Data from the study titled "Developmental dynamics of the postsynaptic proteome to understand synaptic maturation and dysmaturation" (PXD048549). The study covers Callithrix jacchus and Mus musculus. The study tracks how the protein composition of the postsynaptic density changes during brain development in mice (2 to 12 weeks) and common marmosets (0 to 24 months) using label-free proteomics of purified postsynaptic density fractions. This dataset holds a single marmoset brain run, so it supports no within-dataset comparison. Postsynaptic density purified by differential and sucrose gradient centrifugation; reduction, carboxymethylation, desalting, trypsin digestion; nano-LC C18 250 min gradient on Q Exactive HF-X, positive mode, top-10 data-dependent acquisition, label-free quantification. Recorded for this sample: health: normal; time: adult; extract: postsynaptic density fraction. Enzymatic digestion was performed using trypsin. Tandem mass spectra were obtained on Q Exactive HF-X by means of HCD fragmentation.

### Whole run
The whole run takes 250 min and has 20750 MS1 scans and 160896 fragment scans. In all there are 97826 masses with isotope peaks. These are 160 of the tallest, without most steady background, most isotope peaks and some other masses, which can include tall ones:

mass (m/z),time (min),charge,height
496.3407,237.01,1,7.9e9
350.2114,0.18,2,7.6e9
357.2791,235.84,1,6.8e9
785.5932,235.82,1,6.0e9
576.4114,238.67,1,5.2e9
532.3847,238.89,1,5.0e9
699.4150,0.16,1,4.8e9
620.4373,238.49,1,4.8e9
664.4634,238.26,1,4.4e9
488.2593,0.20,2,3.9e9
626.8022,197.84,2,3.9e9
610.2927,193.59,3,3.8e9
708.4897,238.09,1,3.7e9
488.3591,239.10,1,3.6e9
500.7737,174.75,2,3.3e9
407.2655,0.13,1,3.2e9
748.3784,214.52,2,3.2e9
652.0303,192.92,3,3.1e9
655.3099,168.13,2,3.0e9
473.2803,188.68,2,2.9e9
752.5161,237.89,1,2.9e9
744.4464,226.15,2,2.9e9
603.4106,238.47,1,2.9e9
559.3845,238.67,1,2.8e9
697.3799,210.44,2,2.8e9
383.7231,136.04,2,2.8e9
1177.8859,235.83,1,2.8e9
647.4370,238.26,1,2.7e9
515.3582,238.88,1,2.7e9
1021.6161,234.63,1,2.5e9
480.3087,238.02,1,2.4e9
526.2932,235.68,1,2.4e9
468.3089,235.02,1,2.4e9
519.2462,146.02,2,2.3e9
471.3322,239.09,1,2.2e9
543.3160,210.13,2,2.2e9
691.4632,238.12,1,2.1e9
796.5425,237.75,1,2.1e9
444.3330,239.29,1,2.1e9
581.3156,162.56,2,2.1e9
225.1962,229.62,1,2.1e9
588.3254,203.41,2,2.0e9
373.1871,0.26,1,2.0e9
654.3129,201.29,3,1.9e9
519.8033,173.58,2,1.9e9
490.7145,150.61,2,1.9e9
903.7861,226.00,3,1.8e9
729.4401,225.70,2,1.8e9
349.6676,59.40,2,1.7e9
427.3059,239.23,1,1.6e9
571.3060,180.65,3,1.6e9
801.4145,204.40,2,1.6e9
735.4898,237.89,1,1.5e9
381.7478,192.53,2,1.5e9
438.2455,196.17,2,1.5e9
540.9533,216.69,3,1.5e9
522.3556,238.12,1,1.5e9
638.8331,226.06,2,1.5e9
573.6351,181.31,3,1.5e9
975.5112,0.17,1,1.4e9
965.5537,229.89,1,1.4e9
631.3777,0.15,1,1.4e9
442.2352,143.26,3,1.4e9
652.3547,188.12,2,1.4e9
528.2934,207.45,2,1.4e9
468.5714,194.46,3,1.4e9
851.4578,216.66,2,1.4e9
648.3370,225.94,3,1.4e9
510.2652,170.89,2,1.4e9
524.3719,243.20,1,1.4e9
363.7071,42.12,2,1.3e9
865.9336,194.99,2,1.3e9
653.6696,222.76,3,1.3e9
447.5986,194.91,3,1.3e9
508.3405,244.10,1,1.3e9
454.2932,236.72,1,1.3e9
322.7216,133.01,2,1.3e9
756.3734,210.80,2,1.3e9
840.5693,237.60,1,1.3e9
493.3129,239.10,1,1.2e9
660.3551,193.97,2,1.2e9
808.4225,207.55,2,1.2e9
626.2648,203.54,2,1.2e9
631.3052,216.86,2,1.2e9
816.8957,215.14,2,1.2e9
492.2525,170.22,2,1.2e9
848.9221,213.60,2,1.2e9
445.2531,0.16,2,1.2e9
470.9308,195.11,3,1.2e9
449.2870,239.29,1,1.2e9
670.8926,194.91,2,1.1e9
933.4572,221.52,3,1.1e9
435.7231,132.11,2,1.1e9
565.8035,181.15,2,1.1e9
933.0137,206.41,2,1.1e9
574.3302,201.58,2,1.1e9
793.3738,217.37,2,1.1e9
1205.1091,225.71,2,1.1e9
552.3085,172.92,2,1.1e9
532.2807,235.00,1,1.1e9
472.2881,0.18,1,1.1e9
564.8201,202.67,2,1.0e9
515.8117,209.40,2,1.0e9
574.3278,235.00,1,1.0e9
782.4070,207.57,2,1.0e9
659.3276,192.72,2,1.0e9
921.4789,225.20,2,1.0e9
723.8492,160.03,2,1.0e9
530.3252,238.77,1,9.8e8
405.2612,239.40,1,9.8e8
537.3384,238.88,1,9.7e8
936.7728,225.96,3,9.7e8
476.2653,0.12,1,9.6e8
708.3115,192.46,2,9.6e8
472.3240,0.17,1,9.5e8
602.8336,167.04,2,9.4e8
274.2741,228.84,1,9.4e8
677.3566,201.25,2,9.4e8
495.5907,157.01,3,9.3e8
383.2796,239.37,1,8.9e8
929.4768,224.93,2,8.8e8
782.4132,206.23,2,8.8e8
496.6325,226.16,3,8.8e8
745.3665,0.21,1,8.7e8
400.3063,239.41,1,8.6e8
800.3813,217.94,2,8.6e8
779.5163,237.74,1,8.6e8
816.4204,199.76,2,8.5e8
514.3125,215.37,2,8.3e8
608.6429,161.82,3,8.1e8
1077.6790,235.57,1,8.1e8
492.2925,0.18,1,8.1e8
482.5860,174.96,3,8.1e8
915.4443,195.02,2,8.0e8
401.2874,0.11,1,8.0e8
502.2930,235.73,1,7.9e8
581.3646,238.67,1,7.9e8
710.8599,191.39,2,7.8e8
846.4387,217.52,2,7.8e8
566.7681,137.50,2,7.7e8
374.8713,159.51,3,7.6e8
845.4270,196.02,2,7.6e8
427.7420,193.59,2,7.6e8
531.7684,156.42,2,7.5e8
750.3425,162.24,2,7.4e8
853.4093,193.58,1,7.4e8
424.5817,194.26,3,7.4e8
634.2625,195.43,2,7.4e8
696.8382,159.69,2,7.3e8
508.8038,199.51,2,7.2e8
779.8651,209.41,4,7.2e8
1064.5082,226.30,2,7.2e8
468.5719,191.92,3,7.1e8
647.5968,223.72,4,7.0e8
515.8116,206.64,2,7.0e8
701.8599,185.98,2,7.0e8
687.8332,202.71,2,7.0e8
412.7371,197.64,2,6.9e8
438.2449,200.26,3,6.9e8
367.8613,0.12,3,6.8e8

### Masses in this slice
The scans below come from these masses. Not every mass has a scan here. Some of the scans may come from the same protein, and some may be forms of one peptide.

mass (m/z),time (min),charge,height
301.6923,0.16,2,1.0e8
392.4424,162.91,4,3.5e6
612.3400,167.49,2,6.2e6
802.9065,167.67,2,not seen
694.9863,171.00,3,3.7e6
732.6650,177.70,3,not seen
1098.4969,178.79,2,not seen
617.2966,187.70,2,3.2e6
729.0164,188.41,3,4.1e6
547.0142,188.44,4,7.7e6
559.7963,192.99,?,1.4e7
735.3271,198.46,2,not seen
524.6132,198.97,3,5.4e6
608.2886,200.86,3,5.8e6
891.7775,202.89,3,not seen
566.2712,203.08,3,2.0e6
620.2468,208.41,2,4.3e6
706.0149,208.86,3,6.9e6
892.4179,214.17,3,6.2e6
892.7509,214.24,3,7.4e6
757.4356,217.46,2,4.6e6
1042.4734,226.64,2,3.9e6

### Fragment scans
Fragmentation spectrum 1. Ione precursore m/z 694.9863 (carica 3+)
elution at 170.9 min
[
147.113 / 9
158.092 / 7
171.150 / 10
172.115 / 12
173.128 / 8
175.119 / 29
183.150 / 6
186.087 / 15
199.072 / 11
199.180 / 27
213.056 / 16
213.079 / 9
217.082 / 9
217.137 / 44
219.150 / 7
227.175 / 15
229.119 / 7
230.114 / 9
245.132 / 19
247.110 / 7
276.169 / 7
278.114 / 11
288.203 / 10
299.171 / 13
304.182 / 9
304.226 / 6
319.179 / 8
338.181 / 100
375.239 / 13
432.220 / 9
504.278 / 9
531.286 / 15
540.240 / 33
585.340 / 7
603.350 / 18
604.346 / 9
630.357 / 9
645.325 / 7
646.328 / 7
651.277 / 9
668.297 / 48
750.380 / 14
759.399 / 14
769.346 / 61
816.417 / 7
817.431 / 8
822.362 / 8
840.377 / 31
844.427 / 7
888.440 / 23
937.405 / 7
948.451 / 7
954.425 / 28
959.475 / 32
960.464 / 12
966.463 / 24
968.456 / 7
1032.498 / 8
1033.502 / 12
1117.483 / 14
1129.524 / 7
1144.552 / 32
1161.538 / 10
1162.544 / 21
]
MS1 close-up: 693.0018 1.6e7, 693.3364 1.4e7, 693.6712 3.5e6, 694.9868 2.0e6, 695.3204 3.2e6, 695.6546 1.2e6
Candidate: KFVEVM(+15.99)SEYNATQSDYR
Reliability: 0.99
Protein: Syntaxin-1A (STX1A, F6Z4V9)
Annotated peaks:
175.119: y1+
338.181: y2+
540.240: y4+
668.297: y5+
769.346: y6+
840.377: y7+
954.425: y8+
1117.483: y9+
276.169: b2+
375.239: b3+
504.278: b4+
603.350: b5+
750.380: b6+
966.463: b8+
1129.524: b9+
158.092: y1-NH3+
651.277: y5-NH3+
822.362: y7-H2O+
937.405: y8-NH3+
585.340: b5-H2O+
948.451: b8-H2O+
186.087: internal NA
199.072: internal SE-H2O
217.082: internal SE
229.119: internal VE
230.114: internal TQ
247.110: internal VM(+15.99)
278.114: internal YN

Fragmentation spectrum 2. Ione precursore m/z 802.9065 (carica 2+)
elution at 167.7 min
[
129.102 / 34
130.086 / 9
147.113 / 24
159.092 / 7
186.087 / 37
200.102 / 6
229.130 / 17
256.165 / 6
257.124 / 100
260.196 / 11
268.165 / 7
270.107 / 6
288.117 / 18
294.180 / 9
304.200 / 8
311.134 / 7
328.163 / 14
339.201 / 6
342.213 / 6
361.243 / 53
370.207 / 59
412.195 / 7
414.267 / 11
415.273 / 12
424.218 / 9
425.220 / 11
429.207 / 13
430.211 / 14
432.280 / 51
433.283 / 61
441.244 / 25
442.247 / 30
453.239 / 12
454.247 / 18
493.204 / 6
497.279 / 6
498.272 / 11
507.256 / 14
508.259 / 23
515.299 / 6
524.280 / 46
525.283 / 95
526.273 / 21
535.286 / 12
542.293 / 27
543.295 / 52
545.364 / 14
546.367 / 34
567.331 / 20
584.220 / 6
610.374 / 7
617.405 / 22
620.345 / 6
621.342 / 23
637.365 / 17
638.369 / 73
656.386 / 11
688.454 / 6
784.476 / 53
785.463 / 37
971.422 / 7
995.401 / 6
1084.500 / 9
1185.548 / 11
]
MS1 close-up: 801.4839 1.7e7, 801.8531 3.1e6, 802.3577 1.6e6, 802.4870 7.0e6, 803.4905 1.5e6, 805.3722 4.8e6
Candidate: AQQEAWVEKPSFGK
Reliability: 0.90
Protein: Rho GTPase-activating protein 44 (Arhgap44, Q5SSM3, Mus musculus)
Annotated peaks:
147.113: y1+
535.286: y5+
200.102: b2+
328.163: b3+
129.102: y1-H2O+
130.086: y1-NH3+
311.134: b3-NH3+
159.092: imm W

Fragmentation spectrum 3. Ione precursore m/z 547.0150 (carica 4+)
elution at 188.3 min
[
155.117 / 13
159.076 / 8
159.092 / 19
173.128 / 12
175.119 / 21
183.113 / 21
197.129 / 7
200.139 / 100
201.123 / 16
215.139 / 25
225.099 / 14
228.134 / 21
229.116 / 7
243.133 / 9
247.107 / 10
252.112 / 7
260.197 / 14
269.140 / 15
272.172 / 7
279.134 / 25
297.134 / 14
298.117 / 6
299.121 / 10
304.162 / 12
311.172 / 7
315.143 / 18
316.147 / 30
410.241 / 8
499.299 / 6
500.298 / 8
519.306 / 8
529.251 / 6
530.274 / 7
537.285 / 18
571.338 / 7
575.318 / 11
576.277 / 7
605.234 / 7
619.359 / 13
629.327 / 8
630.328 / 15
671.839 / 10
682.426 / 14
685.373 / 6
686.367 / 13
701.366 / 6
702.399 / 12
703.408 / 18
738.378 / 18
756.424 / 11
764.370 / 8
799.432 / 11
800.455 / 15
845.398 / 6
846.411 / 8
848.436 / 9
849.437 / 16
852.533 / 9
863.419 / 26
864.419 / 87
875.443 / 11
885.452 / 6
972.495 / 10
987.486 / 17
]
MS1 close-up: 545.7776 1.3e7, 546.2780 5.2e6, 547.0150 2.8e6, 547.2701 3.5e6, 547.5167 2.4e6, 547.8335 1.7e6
Candidate: ASISHVTC(+58.01)IDQSEHTMVLR
Reliability: 0.90
Protein: C2CD2 like (C2CD2L, F7CCV7)
Annotated peaks:
175.119: y1+
619.359: y5+
756.424: y6+
885.452: y7+
972.495: y8+
845.398: y14++
159.076: b2+
500.298: y4-H2O+

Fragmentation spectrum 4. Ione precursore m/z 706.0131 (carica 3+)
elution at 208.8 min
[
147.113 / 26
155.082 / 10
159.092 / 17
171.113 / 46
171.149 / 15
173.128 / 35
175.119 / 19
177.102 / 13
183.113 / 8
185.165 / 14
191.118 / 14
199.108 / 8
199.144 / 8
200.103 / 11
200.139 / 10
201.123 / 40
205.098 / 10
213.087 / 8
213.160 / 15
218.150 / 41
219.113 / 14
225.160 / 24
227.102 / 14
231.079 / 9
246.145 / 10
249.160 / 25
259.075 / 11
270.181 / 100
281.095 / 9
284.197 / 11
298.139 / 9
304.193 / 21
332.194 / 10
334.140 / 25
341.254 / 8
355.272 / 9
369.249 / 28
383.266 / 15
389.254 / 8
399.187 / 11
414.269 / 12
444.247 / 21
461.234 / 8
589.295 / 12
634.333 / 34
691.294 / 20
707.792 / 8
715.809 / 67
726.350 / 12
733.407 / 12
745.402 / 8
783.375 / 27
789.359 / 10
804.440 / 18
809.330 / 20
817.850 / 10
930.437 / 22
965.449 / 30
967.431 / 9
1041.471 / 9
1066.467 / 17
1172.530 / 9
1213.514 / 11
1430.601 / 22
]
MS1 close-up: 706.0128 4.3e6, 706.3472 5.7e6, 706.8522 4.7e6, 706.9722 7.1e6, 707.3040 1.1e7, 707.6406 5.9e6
Candidate: GLVVLGFPC(+58.01)NQFGHQENAK
Reliability: 0.99
Protein: Glutathione peroxidase (Gpx-1, Q32QL7)
Annotated peaks:
147.113: y1+
218.150: y2+
332.194: y3+
461.234: y4+
589.295: y5+
726.350: y6+
783.375: y7+
930.437: y8+
1172.530: y10+
1430.601: y12+
715.809: y12++
817.850: y14++
171.113: b2+
270.181: b3+
369.249: b4+
200.139: y2-H2O+
201.123: y2-NH3+
1041.471: y9-NH3+
809.330: y14-NH3++
341.254: a4+
171.149: internal VV-CO
177.102: internal GF-CO
185.165: internal LV-CO
199.144: internal VV
205.098: internal GF
213.160: internal LV
231.079: internal PC(+58.01)-CO
259.075: internal PC(+58.01)

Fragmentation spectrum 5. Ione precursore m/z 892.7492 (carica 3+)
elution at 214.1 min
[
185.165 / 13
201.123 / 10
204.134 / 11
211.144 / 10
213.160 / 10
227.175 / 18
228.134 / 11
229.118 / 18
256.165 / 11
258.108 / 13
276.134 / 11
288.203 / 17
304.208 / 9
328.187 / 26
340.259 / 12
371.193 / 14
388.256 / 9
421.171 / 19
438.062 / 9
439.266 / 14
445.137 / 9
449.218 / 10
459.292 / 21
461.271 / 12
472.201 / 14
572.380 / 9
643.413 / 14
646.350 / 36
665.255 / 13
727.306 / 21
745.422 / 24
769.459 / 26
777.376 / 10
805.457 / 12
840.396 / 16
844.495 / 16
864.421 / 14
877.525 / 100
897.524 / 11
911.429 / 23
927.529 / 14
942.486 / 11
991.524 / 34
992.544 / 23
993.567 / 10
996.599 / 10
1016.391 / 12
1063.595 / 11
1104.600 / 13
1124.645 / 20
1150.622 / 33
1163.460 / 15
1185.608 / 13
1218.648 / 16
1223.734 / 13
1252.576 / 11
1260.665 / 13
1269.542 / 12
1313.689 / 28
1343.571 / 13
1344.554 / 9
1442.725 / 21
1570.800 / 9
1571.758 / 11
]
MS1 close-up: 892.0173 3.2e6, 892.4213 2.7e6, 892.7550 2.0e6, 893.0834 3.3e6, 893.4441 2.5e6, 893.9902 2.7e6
Candidate: AALDC(+58.01)C(+58.01)VVDVQEYSADPHAIAGALK via the M+1 peak
Reliability: 0.99
Protein: Rho GTPase-activating protein 44 (Arhgap44, Q5SSM3, Mus musculus)
Annotated peaks:
388.256: y4+
459.292: y5+
572.380: y6+
643.413: y7+
877.525: y9+
439.266: y9++
992.544: y10+
1063.595: y11+
1150.622: y12+
1313.689: y13+
1442.725: y14+
1570.800: y15+
942.486: y18++
256.165: b3+
371.193: b4+
777.376: y15-NH3++
1344.554: b12-H2O+
421.171: internal QEY
438.062: internal DC(+58.01)C(+58.01)
472.201: internal DVQE

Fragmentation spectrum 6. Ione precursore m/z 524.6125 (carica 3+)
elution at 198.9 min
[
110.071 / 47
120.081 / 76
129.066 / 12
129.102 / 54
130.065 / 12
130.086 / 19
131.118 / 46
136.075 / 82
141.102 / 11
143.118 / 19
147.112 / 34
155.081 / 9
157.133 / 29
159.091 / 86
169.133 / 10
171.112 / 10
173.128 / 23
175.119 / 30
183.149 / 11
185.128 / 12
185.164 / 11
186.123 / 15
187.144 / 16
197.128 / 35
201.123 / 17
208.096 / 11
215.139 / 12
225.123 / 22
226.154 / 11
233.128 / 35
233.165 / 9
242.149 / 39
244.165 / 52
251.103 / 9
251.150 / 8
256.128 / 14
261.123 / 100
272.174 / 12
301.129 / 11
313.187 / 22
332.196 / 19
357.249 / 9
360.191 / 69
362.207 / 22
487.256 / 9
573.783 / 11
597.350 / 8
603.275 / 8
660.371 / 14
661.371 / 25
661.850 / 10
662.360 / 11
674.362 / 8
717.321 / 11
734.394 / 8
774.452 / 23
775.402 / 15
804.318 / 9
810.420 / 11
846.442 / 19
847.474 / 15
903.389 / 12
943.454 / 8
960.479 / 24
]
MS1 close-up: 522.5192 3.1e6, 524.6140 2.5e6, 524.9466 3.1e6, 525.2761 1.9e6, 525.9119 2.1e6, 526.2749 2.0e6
Candidate: LQALWNAC(+58.01)EKLPK
Reliability: 0.99
Protein: Rho GTPase-activating protein 44 (Arhgap44, Q5SSM3, Mus musculus)
Annotated peaks:
147.112: y1+
244.165: y2+
357.249: y3+
775.402: y6+
846.442: y7+
960.479: y8+
573.783: y9++
242.149: b2+
313.187: b3+
129.102: y1-H2O+
130.086: y1-NH3+
226.154: y2-H2O+
943.454: y8-NH3+
225.123: b2-NH3+
159.091: imm W

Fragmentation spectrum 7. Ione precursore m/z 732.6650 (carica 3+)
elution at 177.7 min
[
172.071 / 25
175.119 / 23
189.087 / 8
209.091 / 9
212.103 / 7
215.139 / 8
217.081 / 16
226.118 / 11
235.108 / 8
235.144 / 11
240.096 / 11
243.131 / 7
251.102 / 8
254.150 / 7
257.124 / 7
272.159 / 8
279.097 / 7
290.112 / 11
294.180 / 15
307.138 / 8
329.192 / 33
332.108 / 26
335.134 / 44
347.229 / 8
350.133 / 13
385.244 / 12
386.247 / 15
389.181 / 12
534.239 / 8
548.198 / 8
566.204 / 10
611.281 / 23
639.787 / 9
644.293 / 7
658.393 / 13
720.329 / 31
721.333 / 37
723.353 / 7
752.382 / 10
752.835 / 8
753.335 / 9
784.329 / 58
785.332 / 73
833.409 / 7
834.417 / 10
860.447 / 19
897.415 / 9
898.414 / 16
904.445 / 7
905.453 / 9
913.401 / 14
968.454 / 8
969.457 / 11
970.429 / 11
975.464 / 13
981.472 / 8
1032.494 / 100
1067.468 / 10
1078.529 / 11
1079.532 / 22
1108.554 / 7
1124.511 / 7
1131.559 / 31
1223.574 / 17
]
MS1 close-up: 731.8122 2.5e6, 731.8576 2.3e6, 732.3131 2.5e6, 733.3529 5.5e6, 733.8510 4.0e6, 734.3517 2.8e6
Candidate: LEQSSFPEGPGPGPGDEAN(+0.98)GPR
Reliability: 0.95
Protein: Spectrin beta chain (SPTBN2, A0A8I3WMR6)
Annotated peaks:
175.119: y1+
329.192: y3+
644.293: y6+
913.401: y9+
970.429: y10+
1067.468: y11+
534.239: y11++
1124.511: y12+
611.281: y13++
639.787: y14++
752.835: y16++
243.131: b2+
215.139: a2+
753.335: y16++ M+1

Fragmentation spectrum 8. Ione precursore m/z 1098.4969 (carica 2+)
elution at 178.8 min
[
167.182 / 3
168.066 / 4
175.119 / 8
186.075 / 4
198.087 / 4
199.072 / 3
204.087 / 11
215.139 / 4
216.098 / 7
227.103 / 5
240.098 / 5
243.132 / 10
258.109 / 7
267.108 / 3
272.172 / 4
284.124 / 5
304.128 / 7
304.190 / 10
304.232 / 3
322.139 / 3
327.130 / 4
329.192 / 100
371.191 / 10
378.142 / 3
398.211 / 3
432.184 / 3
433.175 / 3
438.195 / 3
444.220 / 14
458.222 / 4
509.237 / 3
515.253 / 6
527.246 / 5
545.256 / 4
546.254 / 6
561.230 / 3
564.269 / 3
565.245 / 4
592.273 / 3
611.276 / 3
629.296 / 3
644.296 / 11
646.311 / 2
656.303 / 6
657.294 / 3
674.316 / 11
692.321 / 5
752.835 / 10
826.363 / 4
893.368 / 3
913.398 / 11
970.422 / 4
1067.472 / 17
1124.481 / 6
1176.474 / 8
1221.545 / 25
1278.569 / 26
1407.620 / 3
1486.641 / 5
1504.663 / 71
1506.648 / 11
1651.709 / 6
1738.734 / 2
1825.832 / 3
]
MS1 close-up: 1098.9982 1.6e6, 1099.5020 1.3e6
Same neutral mass as scan 7, in a different charge state. Recurring here: scan 7's y1+, y3+, y6+, y9+, y10+, y11+, y13++ and y16++.
Candidate: LEQSSFPEGPGPGPGDEAN(+0.98)GPR
Reliability: 0.99
Protein: Spectrin beta chain (SPTBN2, A0A8I3WMR6)
Annotated peaks:
175.119: y1+
272.172: y2+
329.192: y3+
444.220: y4+
515.253: y5+
644.296: y6+
913.398: y9+
970.422: y10+
1067.472: y11+
1124.481: y12+
1221.545: y13+
611.276: y13++
1278.569: y14+
1407.620: y15+
1504.663: y16+
752.835: y16++
1651.709: y17+
826.363: y17++
1738.734: y18+
243.132: b2+
371.191: b3+
458.222: b4+
545.256: b5+
692.321: b6+
1486.641: y16-H2O+
527.246: b5-H2O+
674.316: b6-H2O+
215.139: a2+
198.087: internal QS-H2O
216.098: internal QS
227.103: internal PE
240.098: internal EQ-H2O
258.109: internal EQ
284.124: internal PEG
304.128: internal SSF-H2O
322.139: internal SSF
327.130: internal GPGD
438.195: internal PEGPG

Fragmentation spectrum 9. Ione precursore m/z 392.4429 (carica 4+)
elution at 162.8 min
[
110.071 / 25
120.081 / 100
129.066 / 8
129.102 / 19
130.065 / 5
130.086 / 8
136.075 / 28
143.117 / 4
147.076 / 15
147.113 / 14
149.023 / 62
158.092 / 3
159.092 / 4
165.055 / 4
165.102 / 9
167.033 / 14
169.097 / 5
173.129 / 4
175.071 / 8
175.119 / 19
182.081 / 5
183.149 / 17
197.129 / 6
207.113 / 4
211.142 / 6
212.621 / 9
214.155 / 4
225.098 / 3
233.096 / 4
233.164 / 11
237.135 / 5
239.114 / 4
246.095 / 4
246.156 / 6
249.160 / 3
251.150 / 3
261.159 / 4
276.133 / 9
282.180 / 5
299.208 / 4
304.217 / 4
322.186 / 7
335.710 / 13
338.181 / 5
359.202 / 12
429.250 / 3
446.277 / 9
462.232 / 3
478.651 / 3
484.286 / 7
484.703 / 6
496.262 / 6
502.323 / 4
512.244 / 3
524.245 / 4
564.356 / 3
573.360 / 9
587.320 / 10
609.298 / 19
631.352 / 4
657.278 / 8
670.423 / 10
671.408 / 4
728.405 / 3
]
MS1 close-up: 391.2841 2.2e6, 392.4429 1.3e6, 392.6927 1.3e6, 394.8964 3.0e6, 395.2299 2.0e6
Candidate: FQLPISSHC(+58.01)HPSR
Reliability: 0.99
Protein: Phosphoinositide 3-kinase regulatory subunit 4 (PIK3R4, U3E7C2)
Annotated peaks:
175.119: y1+
359.202: y3+
496.262: y4+
657.278: y5+
484.703: y8++
276.133: b2+
158.092: y1-NH3+
110.071: imm H
120.081: imm F
Probable co-eluting peptide: KGLFPFTHVK (3+), giving y1+ 147.113, b3+ 299.208, b4+ 446.277, y4+ 484.286, y5+ 631.352, y6+ 728.405

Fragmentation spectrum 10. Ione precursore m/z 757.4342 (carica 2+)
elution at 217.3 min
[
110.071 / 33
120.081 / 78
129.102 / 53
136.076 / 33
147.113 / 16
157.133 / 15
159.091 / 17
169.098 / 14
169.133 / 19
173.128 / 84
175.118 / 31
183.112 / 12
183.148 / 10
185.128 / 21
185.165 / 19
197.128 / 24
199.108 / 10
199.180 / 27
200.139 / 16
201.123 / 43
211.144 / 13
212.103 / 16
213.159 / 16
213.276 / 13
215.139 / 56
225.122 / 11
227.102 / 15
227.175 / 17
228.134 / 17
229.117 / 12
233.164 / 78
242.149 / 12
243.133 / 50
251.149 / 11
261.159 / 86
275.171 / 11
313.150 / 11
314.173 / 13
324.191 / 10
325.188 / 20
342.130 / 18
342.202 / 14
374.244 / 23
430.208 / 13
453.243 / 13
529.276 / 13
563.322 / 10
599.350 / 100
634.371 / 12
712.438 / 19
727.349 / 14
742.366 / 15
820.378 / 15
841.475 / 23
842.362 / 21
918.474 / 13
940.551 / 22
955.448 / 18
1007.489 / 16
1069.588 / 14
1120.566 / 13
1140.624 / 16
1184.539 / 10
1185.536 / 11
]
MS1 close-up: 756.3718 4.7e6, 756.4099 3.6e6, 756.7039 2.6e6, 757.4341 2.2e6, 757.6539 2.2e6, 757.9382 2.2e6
Candidate: FLLAEVEIPNIQK
Reliability: 0.99
Protein: Rho GTPase-activating protein 44 (Arhgap44, Q5SSM3, Mus musculus)
Annotated peaks:
147.113: y1+
275.171: y2+
599.350: y5+
712.438: y6+
841.475: y7+
940.551: y8+
1069.588: y9+
1140.624: y10+
261.159: b2+
374.244: b3+
129.102: y1-H2O+
233.164: a2+
314.173: internal LAE
324.191: internal VEI-H2O
325.188: internal IPN
342.202: internal VEI
453.243: internal PNIQ
120.081: imm F

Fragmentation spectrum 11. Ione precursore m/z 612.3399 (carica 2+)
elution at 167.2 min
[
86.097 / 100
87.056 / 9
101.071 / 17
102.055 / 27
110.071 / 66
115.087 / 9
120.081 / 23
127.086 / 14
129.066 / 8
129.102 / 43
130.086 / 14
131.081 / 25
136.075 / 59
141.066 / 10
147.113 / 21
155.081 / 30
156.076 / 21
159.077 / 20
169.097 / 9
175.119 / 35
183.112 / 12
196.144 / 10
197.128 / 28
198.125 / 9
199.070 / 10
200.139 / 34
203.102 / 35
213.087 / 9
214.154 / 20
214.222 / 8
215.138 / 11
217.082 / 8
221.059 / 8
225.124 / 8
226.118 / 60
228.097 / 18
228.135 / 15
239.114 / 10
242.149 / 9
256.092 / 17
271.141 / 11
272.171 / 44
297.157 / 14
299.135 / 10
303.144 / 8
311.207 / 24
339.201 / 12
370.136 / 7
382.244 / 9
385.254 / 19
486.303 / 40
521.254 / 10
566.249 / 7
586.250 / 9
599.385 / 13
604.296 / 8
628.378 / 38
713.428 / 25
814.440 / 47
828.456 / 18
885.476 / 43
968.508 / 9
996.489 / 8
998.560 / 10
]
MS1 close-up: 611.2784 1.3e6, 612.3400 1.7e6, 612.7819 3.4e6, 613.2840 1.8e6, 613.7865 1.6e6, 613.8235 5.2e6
Candidate: GPALAGEPVGSLR
Reliability: 0.99
Protein: C2CD2 like (C2CD2L, F7CCV7)
Annotated peaks:
175.119: y1+
628.378: y6+
814.440: y8+
885.476: y9+
998.560: y10+
155.081: b2+
226.118: b3+
339.201: b4+
127.086: a2+
198.125: a3+
311.207: a4+
242.149: internal LAG
86.097: imm L/I
102.055: imm E

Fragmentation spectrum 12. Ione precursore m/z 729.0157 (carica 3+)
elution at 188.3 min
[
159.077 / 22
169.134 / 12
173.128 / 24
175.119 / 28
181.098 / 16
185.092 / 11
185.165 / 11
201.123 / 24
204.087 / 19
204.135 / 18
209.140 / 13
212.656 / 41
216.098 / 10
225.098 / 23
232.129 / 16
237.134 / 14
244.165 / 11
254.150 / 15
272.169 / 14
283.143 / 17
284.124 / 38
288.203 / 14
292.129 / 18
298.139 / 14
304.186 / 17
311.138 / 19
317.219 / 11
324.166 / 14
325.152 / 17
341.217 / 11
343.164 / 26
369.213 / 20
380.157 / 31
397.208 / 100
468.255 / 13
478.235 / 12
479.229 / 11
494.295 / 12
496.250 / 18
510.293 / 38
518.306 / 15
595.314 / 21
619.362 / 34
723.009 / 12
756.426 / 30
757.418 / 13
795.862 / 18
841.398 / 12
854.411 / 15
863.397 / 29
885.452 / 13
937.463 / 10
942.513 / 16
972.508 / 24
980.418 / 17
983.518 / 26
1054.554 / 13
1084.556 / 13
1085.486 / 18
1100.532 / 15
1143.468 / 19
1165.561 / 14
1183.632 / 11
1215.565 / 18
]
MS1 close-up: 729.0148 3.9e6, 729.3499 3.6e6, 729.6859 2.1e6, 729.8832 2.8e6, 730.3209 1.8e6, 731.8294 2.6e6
The same neutral mass as scan 3, at another charge and at about the same time. Recurring here: scan 3's b2+, y1+, y5+, y6+, y7+ and y8+.
Candidate: ASISHVTC(+58.01)IDQSEHTMVLR
Reliability: 0.99
Protein: C2CD2 like (C2CD2L, F7CCV7)
Annotated peaks:
175.119: y1+
288.203: y2+
518.306: y4+
619.362: y5+
756.426: y6+
885.452: y7+
972.508: y8+
1100.532: y9+
1215.565: y10+
795.862: y13++
159.077: b2+
496.250: b5+
595.314: b6+
1085.486: b10+
254.150: b3-H2O+
478.235: b5-H2O+
244.165: a3+
468.255: a5+
723.009: precursor-H2O+++
324.166: internal SHV

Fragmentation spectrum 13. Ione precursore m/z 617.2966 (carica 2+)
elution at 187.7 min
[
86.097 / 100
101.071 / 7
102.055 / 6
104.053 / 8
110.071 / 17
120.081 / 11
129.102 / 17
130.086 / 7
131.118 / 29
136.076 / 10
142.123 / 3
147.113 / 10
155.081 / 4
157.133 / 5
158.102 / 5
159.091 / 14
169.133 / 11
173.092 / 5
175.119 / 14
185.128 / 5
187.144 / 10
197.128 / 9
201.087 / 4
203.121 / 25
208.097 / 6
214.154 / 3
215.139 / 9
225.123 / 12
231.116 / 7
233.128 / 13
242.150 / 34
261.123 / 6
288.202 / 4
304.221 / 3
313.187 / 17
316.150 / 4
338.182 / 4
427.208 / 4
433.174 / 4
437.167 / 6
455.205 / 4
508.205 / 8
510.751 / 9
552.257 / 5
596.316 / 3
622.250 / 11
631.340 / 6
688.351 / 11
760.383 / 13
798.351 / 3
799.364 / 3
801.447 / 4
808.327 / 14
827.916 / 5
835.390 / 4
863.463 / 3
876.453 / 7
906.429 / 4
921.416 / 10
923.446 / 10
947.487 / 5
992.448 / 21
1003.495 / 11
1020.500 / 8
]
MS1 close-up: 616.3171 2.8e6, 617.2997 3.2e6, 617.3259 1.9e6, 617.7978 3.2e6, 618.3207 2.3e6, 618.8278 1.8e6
Against scan 6, the neutral mass is about 338.24 Da lighter. Recurring here: scan 6's b2+, b3+ and y1+. Shifted by that mass: scan 6's y6+ to 437.167 (y3+ here), y7+ to 508.205 (y4+ here), y8+ to 622.250 (y5+ here).
Candidate: LQALWNAC(+58.01)EK
Reliability: 0.90
Protein: Rho GTPase-activating protein 44 (Arhgap44, Q5SSM3, Mus musculus)
Annotated peaks:
147.113: y1+
437.167: y3+
508.205: y4+
622.250: y5+
808.327: y6+
921.416: y7+
992.448: y8+
242.150: b2+
313.187: b3+
129.102: y1-H2O+
130.086: y1-NH3+
225.123: b2-NH3+
214.154: a2+
157.133: internal AL-CO
185.128: internal AL
86.097: imm L/I
101.071: imm Q
102.055: imm E
159.091: imm W
Probable co-eluting peptide: LTPYEVDELR (2+), giving y1+ 175.119, b2+ 215.139, y2+ 288.202, y5+ 631.340, y6+ 760.383, y7+ 923.446, y8+ 1020.500

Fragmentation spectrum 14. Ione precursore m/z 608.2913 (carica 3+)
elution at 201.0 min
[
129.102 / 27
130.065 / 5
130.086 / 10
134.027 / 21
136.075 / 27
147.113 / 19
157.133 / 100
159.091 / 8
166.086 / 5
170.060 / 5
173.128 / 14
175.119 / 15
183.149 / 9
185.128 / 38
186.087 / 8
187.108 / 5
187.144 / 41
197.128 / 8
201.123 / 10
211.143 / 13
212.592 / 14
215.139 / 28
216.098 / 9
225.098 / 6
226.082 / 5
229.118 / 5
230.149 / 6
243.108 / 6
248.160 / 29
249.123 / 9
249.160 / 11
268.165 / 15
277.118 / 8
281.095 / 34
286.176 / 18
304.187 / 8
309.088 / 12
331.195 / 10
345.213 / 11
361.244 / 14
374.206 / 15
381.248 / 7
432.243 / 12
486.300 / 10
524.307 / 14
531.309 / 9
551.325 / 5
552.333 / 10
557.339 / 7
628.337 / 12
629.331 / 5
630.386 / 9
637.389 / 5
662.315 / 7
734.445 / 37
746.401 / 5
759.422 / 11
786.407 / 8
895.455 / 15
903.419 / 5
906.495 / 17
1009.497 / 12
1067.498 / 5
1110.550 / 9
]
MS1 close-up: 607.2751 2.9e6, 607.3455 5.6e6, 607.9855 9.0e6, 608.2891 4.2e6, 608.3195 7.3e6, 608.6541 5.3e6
Candidate: unassigned

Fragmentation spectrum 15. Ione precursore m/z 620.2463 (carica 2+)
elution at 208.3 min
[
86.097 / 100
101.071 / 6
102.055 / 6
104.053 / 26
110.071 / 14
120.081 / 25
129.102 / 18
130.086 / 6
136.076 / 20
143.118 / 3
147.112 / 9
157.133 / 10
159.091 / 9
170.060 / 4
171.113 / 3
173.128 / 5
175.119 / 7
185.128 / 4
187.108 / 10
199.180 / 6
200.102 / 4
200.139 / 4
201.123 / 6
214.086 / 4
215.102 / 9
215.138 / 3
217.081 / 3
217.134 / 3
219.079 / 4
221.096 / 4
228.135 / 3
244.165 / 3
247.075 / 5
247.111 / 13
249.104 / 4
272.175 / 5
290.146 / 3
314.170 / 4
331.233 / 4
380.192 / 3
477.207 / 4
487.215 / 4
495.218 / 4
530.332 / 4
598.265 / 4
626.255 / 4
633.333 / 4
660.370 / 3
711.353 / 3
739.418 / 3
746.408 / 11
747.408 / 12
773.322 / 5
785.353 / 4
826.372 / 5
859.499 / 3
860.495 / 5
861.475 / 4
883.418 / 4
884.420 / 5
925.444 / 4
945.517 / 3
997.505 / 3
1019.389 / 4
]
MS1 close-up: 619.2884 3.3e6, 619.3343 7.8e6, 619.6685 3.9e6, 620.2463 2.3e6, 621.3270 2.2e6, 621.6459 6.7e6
Candidate: ELHDMFMDMA
Reliability: 0.55
Protein: Syntaxin-1A (STX1A, F6Z4V9), if the peptide is right
Annotated peaks:
221.096: y2+
380.192: b3+
495.218: b4+
626.255: b5+
773.322: b6+
1019.389: b8+
477.207: b4-H2O+
102.055: a1+
215.138: a2+
598.265: a5+
219.079: internal DM-CO
247.075: internal DM
86.097: imm L/I
104.053: imm M
110.071: imm H
120.081: imm F

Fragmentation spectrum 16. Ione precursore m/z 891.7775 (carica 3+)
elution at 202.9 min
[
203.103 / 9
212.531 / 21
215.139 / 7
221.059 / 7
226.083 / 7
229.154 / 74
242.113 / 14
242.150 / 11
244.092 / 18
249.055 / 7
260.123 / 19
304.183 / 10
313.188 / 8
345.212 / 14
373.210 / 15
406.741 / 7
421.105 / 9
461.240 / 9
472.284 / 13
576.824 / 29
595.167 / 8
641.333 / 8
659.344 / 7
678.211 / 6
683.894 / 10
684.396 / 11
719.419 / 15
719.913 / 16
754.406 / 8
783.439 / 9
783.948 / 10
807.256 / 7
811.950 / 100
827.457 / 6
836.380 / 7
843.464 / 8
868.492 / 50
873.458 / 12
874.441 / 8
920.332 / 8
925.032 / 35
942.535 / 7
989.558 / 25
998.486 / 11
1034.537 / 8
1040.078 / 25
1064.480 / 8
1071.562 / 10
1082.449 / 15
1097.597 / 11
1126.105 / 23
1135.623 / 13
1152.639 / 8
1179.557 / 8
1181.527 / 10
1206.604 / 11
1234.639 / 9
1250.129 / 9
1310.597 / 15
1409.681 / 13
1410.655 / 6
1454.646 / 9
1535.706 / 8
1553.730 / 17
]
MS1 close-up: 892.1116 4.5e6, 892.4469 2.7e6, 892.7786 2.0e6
Candidate: SSSC(+58.01)GDTELLGQATLPVGSPSRPLSR
Reliability: 0.99
Protein: C2CD2 like (C2CD2L, F7CCV7)
Annotated peaks:
472.284: y4+
406.741: y7++
1152.639: y11+
576.824: y11++
683.894: y13++
719.419: y14++
783.439: y15++
811.950: y16++
868.492: y17++
925.032: y18++
989.558: y19++
1040.078: y20++
1097.597: y21++
1126.105: y22++
595.167: b6+
1206.604: b24++
1135.623: y11-NH3+
244.092: b3-H2O+
678.211: b7-H2O+
807.256: b8-H2O+
920.332: b9-H2O+
215.139: internal TL
221.059: internal SC(+58.01)-CO
242.113: internal GSP
249.055: internal SC(+58.01)
421.105: internal SC(+58.01)GD
684.396: y13++ M+1

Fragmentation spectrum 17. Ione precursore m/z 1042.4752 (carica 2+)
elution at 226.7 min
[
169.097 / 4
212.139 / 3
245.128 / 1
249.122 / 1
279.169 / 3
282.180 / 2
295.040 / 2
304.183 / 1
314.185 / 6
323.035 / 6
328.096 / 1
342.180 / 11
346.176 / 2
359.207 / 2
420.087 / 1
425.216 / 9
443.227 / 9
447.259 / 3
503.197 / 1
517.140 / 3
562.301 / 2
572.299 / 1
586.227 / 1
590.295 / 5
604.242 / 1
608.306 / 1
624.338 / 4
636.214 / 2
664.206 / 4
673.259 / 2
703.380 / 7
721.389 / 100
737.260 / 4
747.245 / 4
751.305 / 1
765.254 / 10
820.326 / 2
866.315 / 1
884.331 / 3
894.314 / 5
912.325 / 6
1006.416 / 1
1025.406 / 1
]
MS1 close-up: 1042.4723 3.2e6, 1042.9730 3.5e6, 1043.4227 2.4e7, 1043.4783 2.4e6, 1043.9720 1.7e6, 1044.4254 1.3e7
Candidate: TTTSEELEDMLESGNPAIF
Reliability: 0.60
Protein: Syntaxin-1A (STX1A, F6Z4V9), if the peptide is right
Annotated peaks:
279.169: y2+
447.259: y4+
1006.416: b9+

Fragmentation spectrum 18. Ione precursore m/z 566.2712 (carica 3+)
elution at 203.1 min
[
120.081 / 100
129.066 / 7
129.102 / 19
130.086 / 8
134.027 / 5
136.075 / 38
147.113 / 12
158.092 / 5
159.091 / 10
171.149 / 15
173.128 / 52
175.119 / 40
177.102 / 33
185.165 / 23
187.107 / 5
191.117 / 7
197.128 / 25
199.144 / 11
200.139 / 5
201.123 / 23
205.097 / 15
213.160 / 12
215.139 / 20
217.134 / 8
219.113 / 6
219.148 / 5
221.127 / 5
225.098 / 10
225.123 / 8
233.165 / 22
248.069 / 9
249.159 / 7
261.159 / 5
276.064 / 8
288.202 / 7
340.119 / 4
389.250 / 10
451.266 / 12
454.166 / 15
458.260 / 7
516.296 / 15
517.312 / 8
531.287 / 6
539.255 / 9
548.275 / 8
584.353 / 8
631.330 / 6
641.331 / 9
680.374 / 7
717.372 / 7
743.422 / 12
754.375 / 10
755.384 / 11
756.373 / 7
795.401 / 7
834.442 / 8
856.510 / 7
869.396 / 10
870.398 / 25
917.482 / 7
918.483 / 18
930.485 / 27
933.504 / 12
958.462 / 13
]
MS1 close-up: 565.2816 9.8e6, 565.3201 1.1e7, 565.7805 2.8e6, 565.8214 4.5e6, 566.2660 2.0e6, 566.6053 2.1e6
Candidate: EIDPFHYDYQTLR
Reliability: 0.99
Protein: FXYD domain-containing ion transport regulator (FXYD6, F7FL84)
Annotated peaks:
175.119: y1+
288.202: y2+
389.250: y3+
517.312: y4+
680.374: y5+
795.401: y6+
958.462: y7+
158.092: y1-NH3+
539.255: y8-H2O++
225.123: b2-H2O+
215.139: a2+
120.081: imm F
136.075: imm Y

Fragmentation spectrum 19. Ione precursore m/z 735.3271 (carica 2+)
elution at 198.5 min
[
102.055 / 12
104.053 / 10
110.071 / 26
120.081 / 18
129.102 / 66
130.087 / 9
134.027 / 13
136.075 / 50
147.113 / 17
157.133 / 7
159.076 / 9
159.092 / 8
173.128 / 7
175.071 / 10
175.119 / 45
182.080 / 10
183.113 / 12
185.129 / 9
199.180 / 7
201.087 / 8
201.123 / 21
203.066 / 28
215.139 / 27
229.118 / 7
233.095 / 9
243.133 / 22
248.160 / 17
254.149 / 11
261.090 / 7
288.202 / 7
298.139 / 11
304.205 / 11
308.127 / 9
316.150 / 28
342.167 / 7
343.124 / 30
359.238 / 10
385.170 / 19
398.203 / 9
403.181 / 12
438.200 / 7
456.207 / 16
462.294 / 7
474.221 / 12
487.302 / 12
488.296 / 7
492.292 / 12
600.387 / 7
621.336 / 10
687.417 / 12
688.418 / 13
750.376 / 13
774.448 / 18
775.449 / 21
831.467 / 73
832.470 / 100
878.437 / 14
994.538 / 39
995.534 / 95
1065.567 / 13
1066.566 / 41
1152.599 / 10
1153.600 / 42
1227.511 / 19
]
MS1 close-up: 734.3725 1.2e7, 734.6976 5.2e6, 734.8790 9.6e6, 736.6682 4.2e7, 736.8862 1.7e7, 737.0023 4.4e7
Candidate: LEC(+58.01)GMQEEGLFR
Reliability: 0.90
Protein: Rho GTPase-activating protein 44 (Arhgap44, Q5SSM3, Mus musculus)
Annotated peaks:
175.119: y1+
492.292: y4+
621.336: y5+
750.376: y6+
878.437: y7+
1227.511: y10+
243.133: b2+
215.139: a2+
102.055: imm E
104.053: imm M
120.081: imm F

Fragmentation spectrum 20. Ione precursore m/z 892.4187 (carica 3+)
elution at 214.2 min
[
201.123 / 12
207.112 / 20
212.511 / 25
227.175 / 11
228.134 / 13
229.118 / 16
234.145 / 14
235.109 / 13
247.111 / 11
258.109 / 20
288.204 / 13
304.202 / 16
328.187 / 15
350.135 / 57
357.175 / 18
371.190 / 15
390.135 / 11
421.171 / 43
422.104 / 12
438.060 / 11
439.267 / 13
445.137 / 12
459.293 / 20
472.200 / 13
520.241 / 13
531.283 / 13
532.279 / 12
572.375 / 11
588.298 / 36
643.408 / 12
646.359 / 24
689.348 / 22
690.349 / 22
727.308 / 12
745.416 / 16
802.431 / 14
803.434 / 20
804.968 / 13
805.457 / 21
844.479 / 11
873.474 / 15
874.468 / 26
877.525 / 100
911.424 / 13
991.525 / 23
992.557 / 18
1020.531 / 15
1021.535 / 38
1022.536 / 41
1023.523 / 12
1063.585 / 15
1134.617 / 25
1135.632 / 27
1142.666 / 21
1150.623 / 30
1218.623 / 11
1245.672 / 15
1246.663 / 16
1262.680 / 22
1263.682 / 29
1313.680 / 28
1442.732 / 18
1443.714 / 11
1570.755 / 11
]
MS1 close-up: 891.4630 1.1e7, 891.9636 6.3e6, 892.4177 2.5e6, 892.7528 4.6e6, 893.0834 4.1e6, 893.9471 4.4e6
Candidate: AALDC(+58.01)C(+58.01)VVDVQEYSADPHAIAGALK
Reliability: 0.90
Protein: Rho GTPase-activating protein 44 (Arhgap44, Q5SSM3, Mus musculus)
Annotated peaks:
459.293: y5+
572.375: y6+
643.408: y7+
877.525: y9+
439.267: y9++
992.557: y10+
1063.585: y11+
1150.623: y12+
1313.680: y13+
1442.732: y14+
371.190: b4+
357.175: internal VQE
390.135: internal LDC(+58.01)
422.104: internal C(+58.01)C(+58.01)V
438.060: internal DC(+58.01)C(+58.01)
472.200: internal DVQE
Probable co-eluting peptide: AYDAVQLFALTGPAESK (2+), giving y2+ 234.145, b2+ 235.109, b3+ 350.135, b4+ 421.171, b5+ 520.241, y6+ 588.298, y7+ 689.348, y8+ 802.431, y10+ 1020.531

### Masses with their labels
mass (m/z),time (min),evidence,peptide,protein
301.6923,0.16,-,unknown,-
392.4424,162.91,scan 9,FQLPISSHC(+58.01)HPSR,PIK3R4
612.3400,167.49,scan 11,GPALAGEPVGSLR,C2CD2L
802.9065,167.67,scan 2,AQQEAWVEKPSFGK,Arhgap44
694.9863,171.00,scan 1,KFVEVM(+15.99)SEYNATQSDYR,STX1A
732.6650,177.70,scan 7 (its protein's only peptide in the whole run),LEQSSFPEGPGPGPGDEAN(+0.98)GPR,SPTBN2 (rests on one peptide)
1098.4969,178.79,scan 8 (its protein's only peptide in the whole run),LEQSSFPEGPGPGPGDEAN(+0.98)GPR,SPTBN2 (rests on one peptide)
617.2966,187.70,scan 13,LQALWNAC(+58.01)EK,Arhgap44
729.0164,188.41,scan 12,ASISHVTC(+58.01)IDQSEHTMVLR,C2CD2L
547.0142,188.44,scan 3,ASISHVTC(+58.01)IDQSEHTMVLR,C2CD2L
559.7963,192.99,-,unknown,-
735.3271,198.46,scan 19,LEC(+58.01)GMQEEGLFR,Arhgap44
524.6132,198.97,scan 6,LQALWNAC(+58.01)EKLPK,Arhgap44
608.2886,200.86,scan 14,unknown,-
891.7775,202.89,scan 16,SSSC(+58.01)GDTELLGQATLPVGSPSRPLSR,C2CD2L
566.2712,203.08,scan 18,EIDPFHYDYQTLR,FXYD6
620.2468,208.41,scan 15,ELHDMFMDMA (uncertain),"STX1A, if the peptide is right"
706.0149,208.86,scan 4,GLVVLGFPC(+58.01)NQFGHQENAK,Gpx-1
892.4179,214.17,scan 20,AALDC(+58.01)C(+58.01)VVDVQEYSADPHAIAGALK,Arhgap44
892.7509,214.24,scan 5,AALDC(+58.01)C(+58.01)VVDVQEYSADPHAIAGALK via the M+1 peak,Arhgap44
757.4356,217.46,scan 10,FLLAEVEIPNIQK,Arhgap44
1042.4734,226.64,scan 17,TTTSEELEDMLESGNPAIF (uncertain),"STX1A, if the peptide is right"

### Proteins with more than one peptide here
- Scans 2, 5, 6, 10, 13, 19 and 20: 6 peptides of Rho GTPase-activating protein 44 (Arhgap44, Q5SSM3, Mus musculus). These scans cover residues 125-137, 242-255, 280-291, 304-328 and 360-372 of its 814 residues.
- Scans 3, 11, 12 and 16: 3 peptides of C2CD2 like (C2CD2L, F7CCV7). These scans cover residues 49-61, 135-153 and 356-381 of its 707 residues.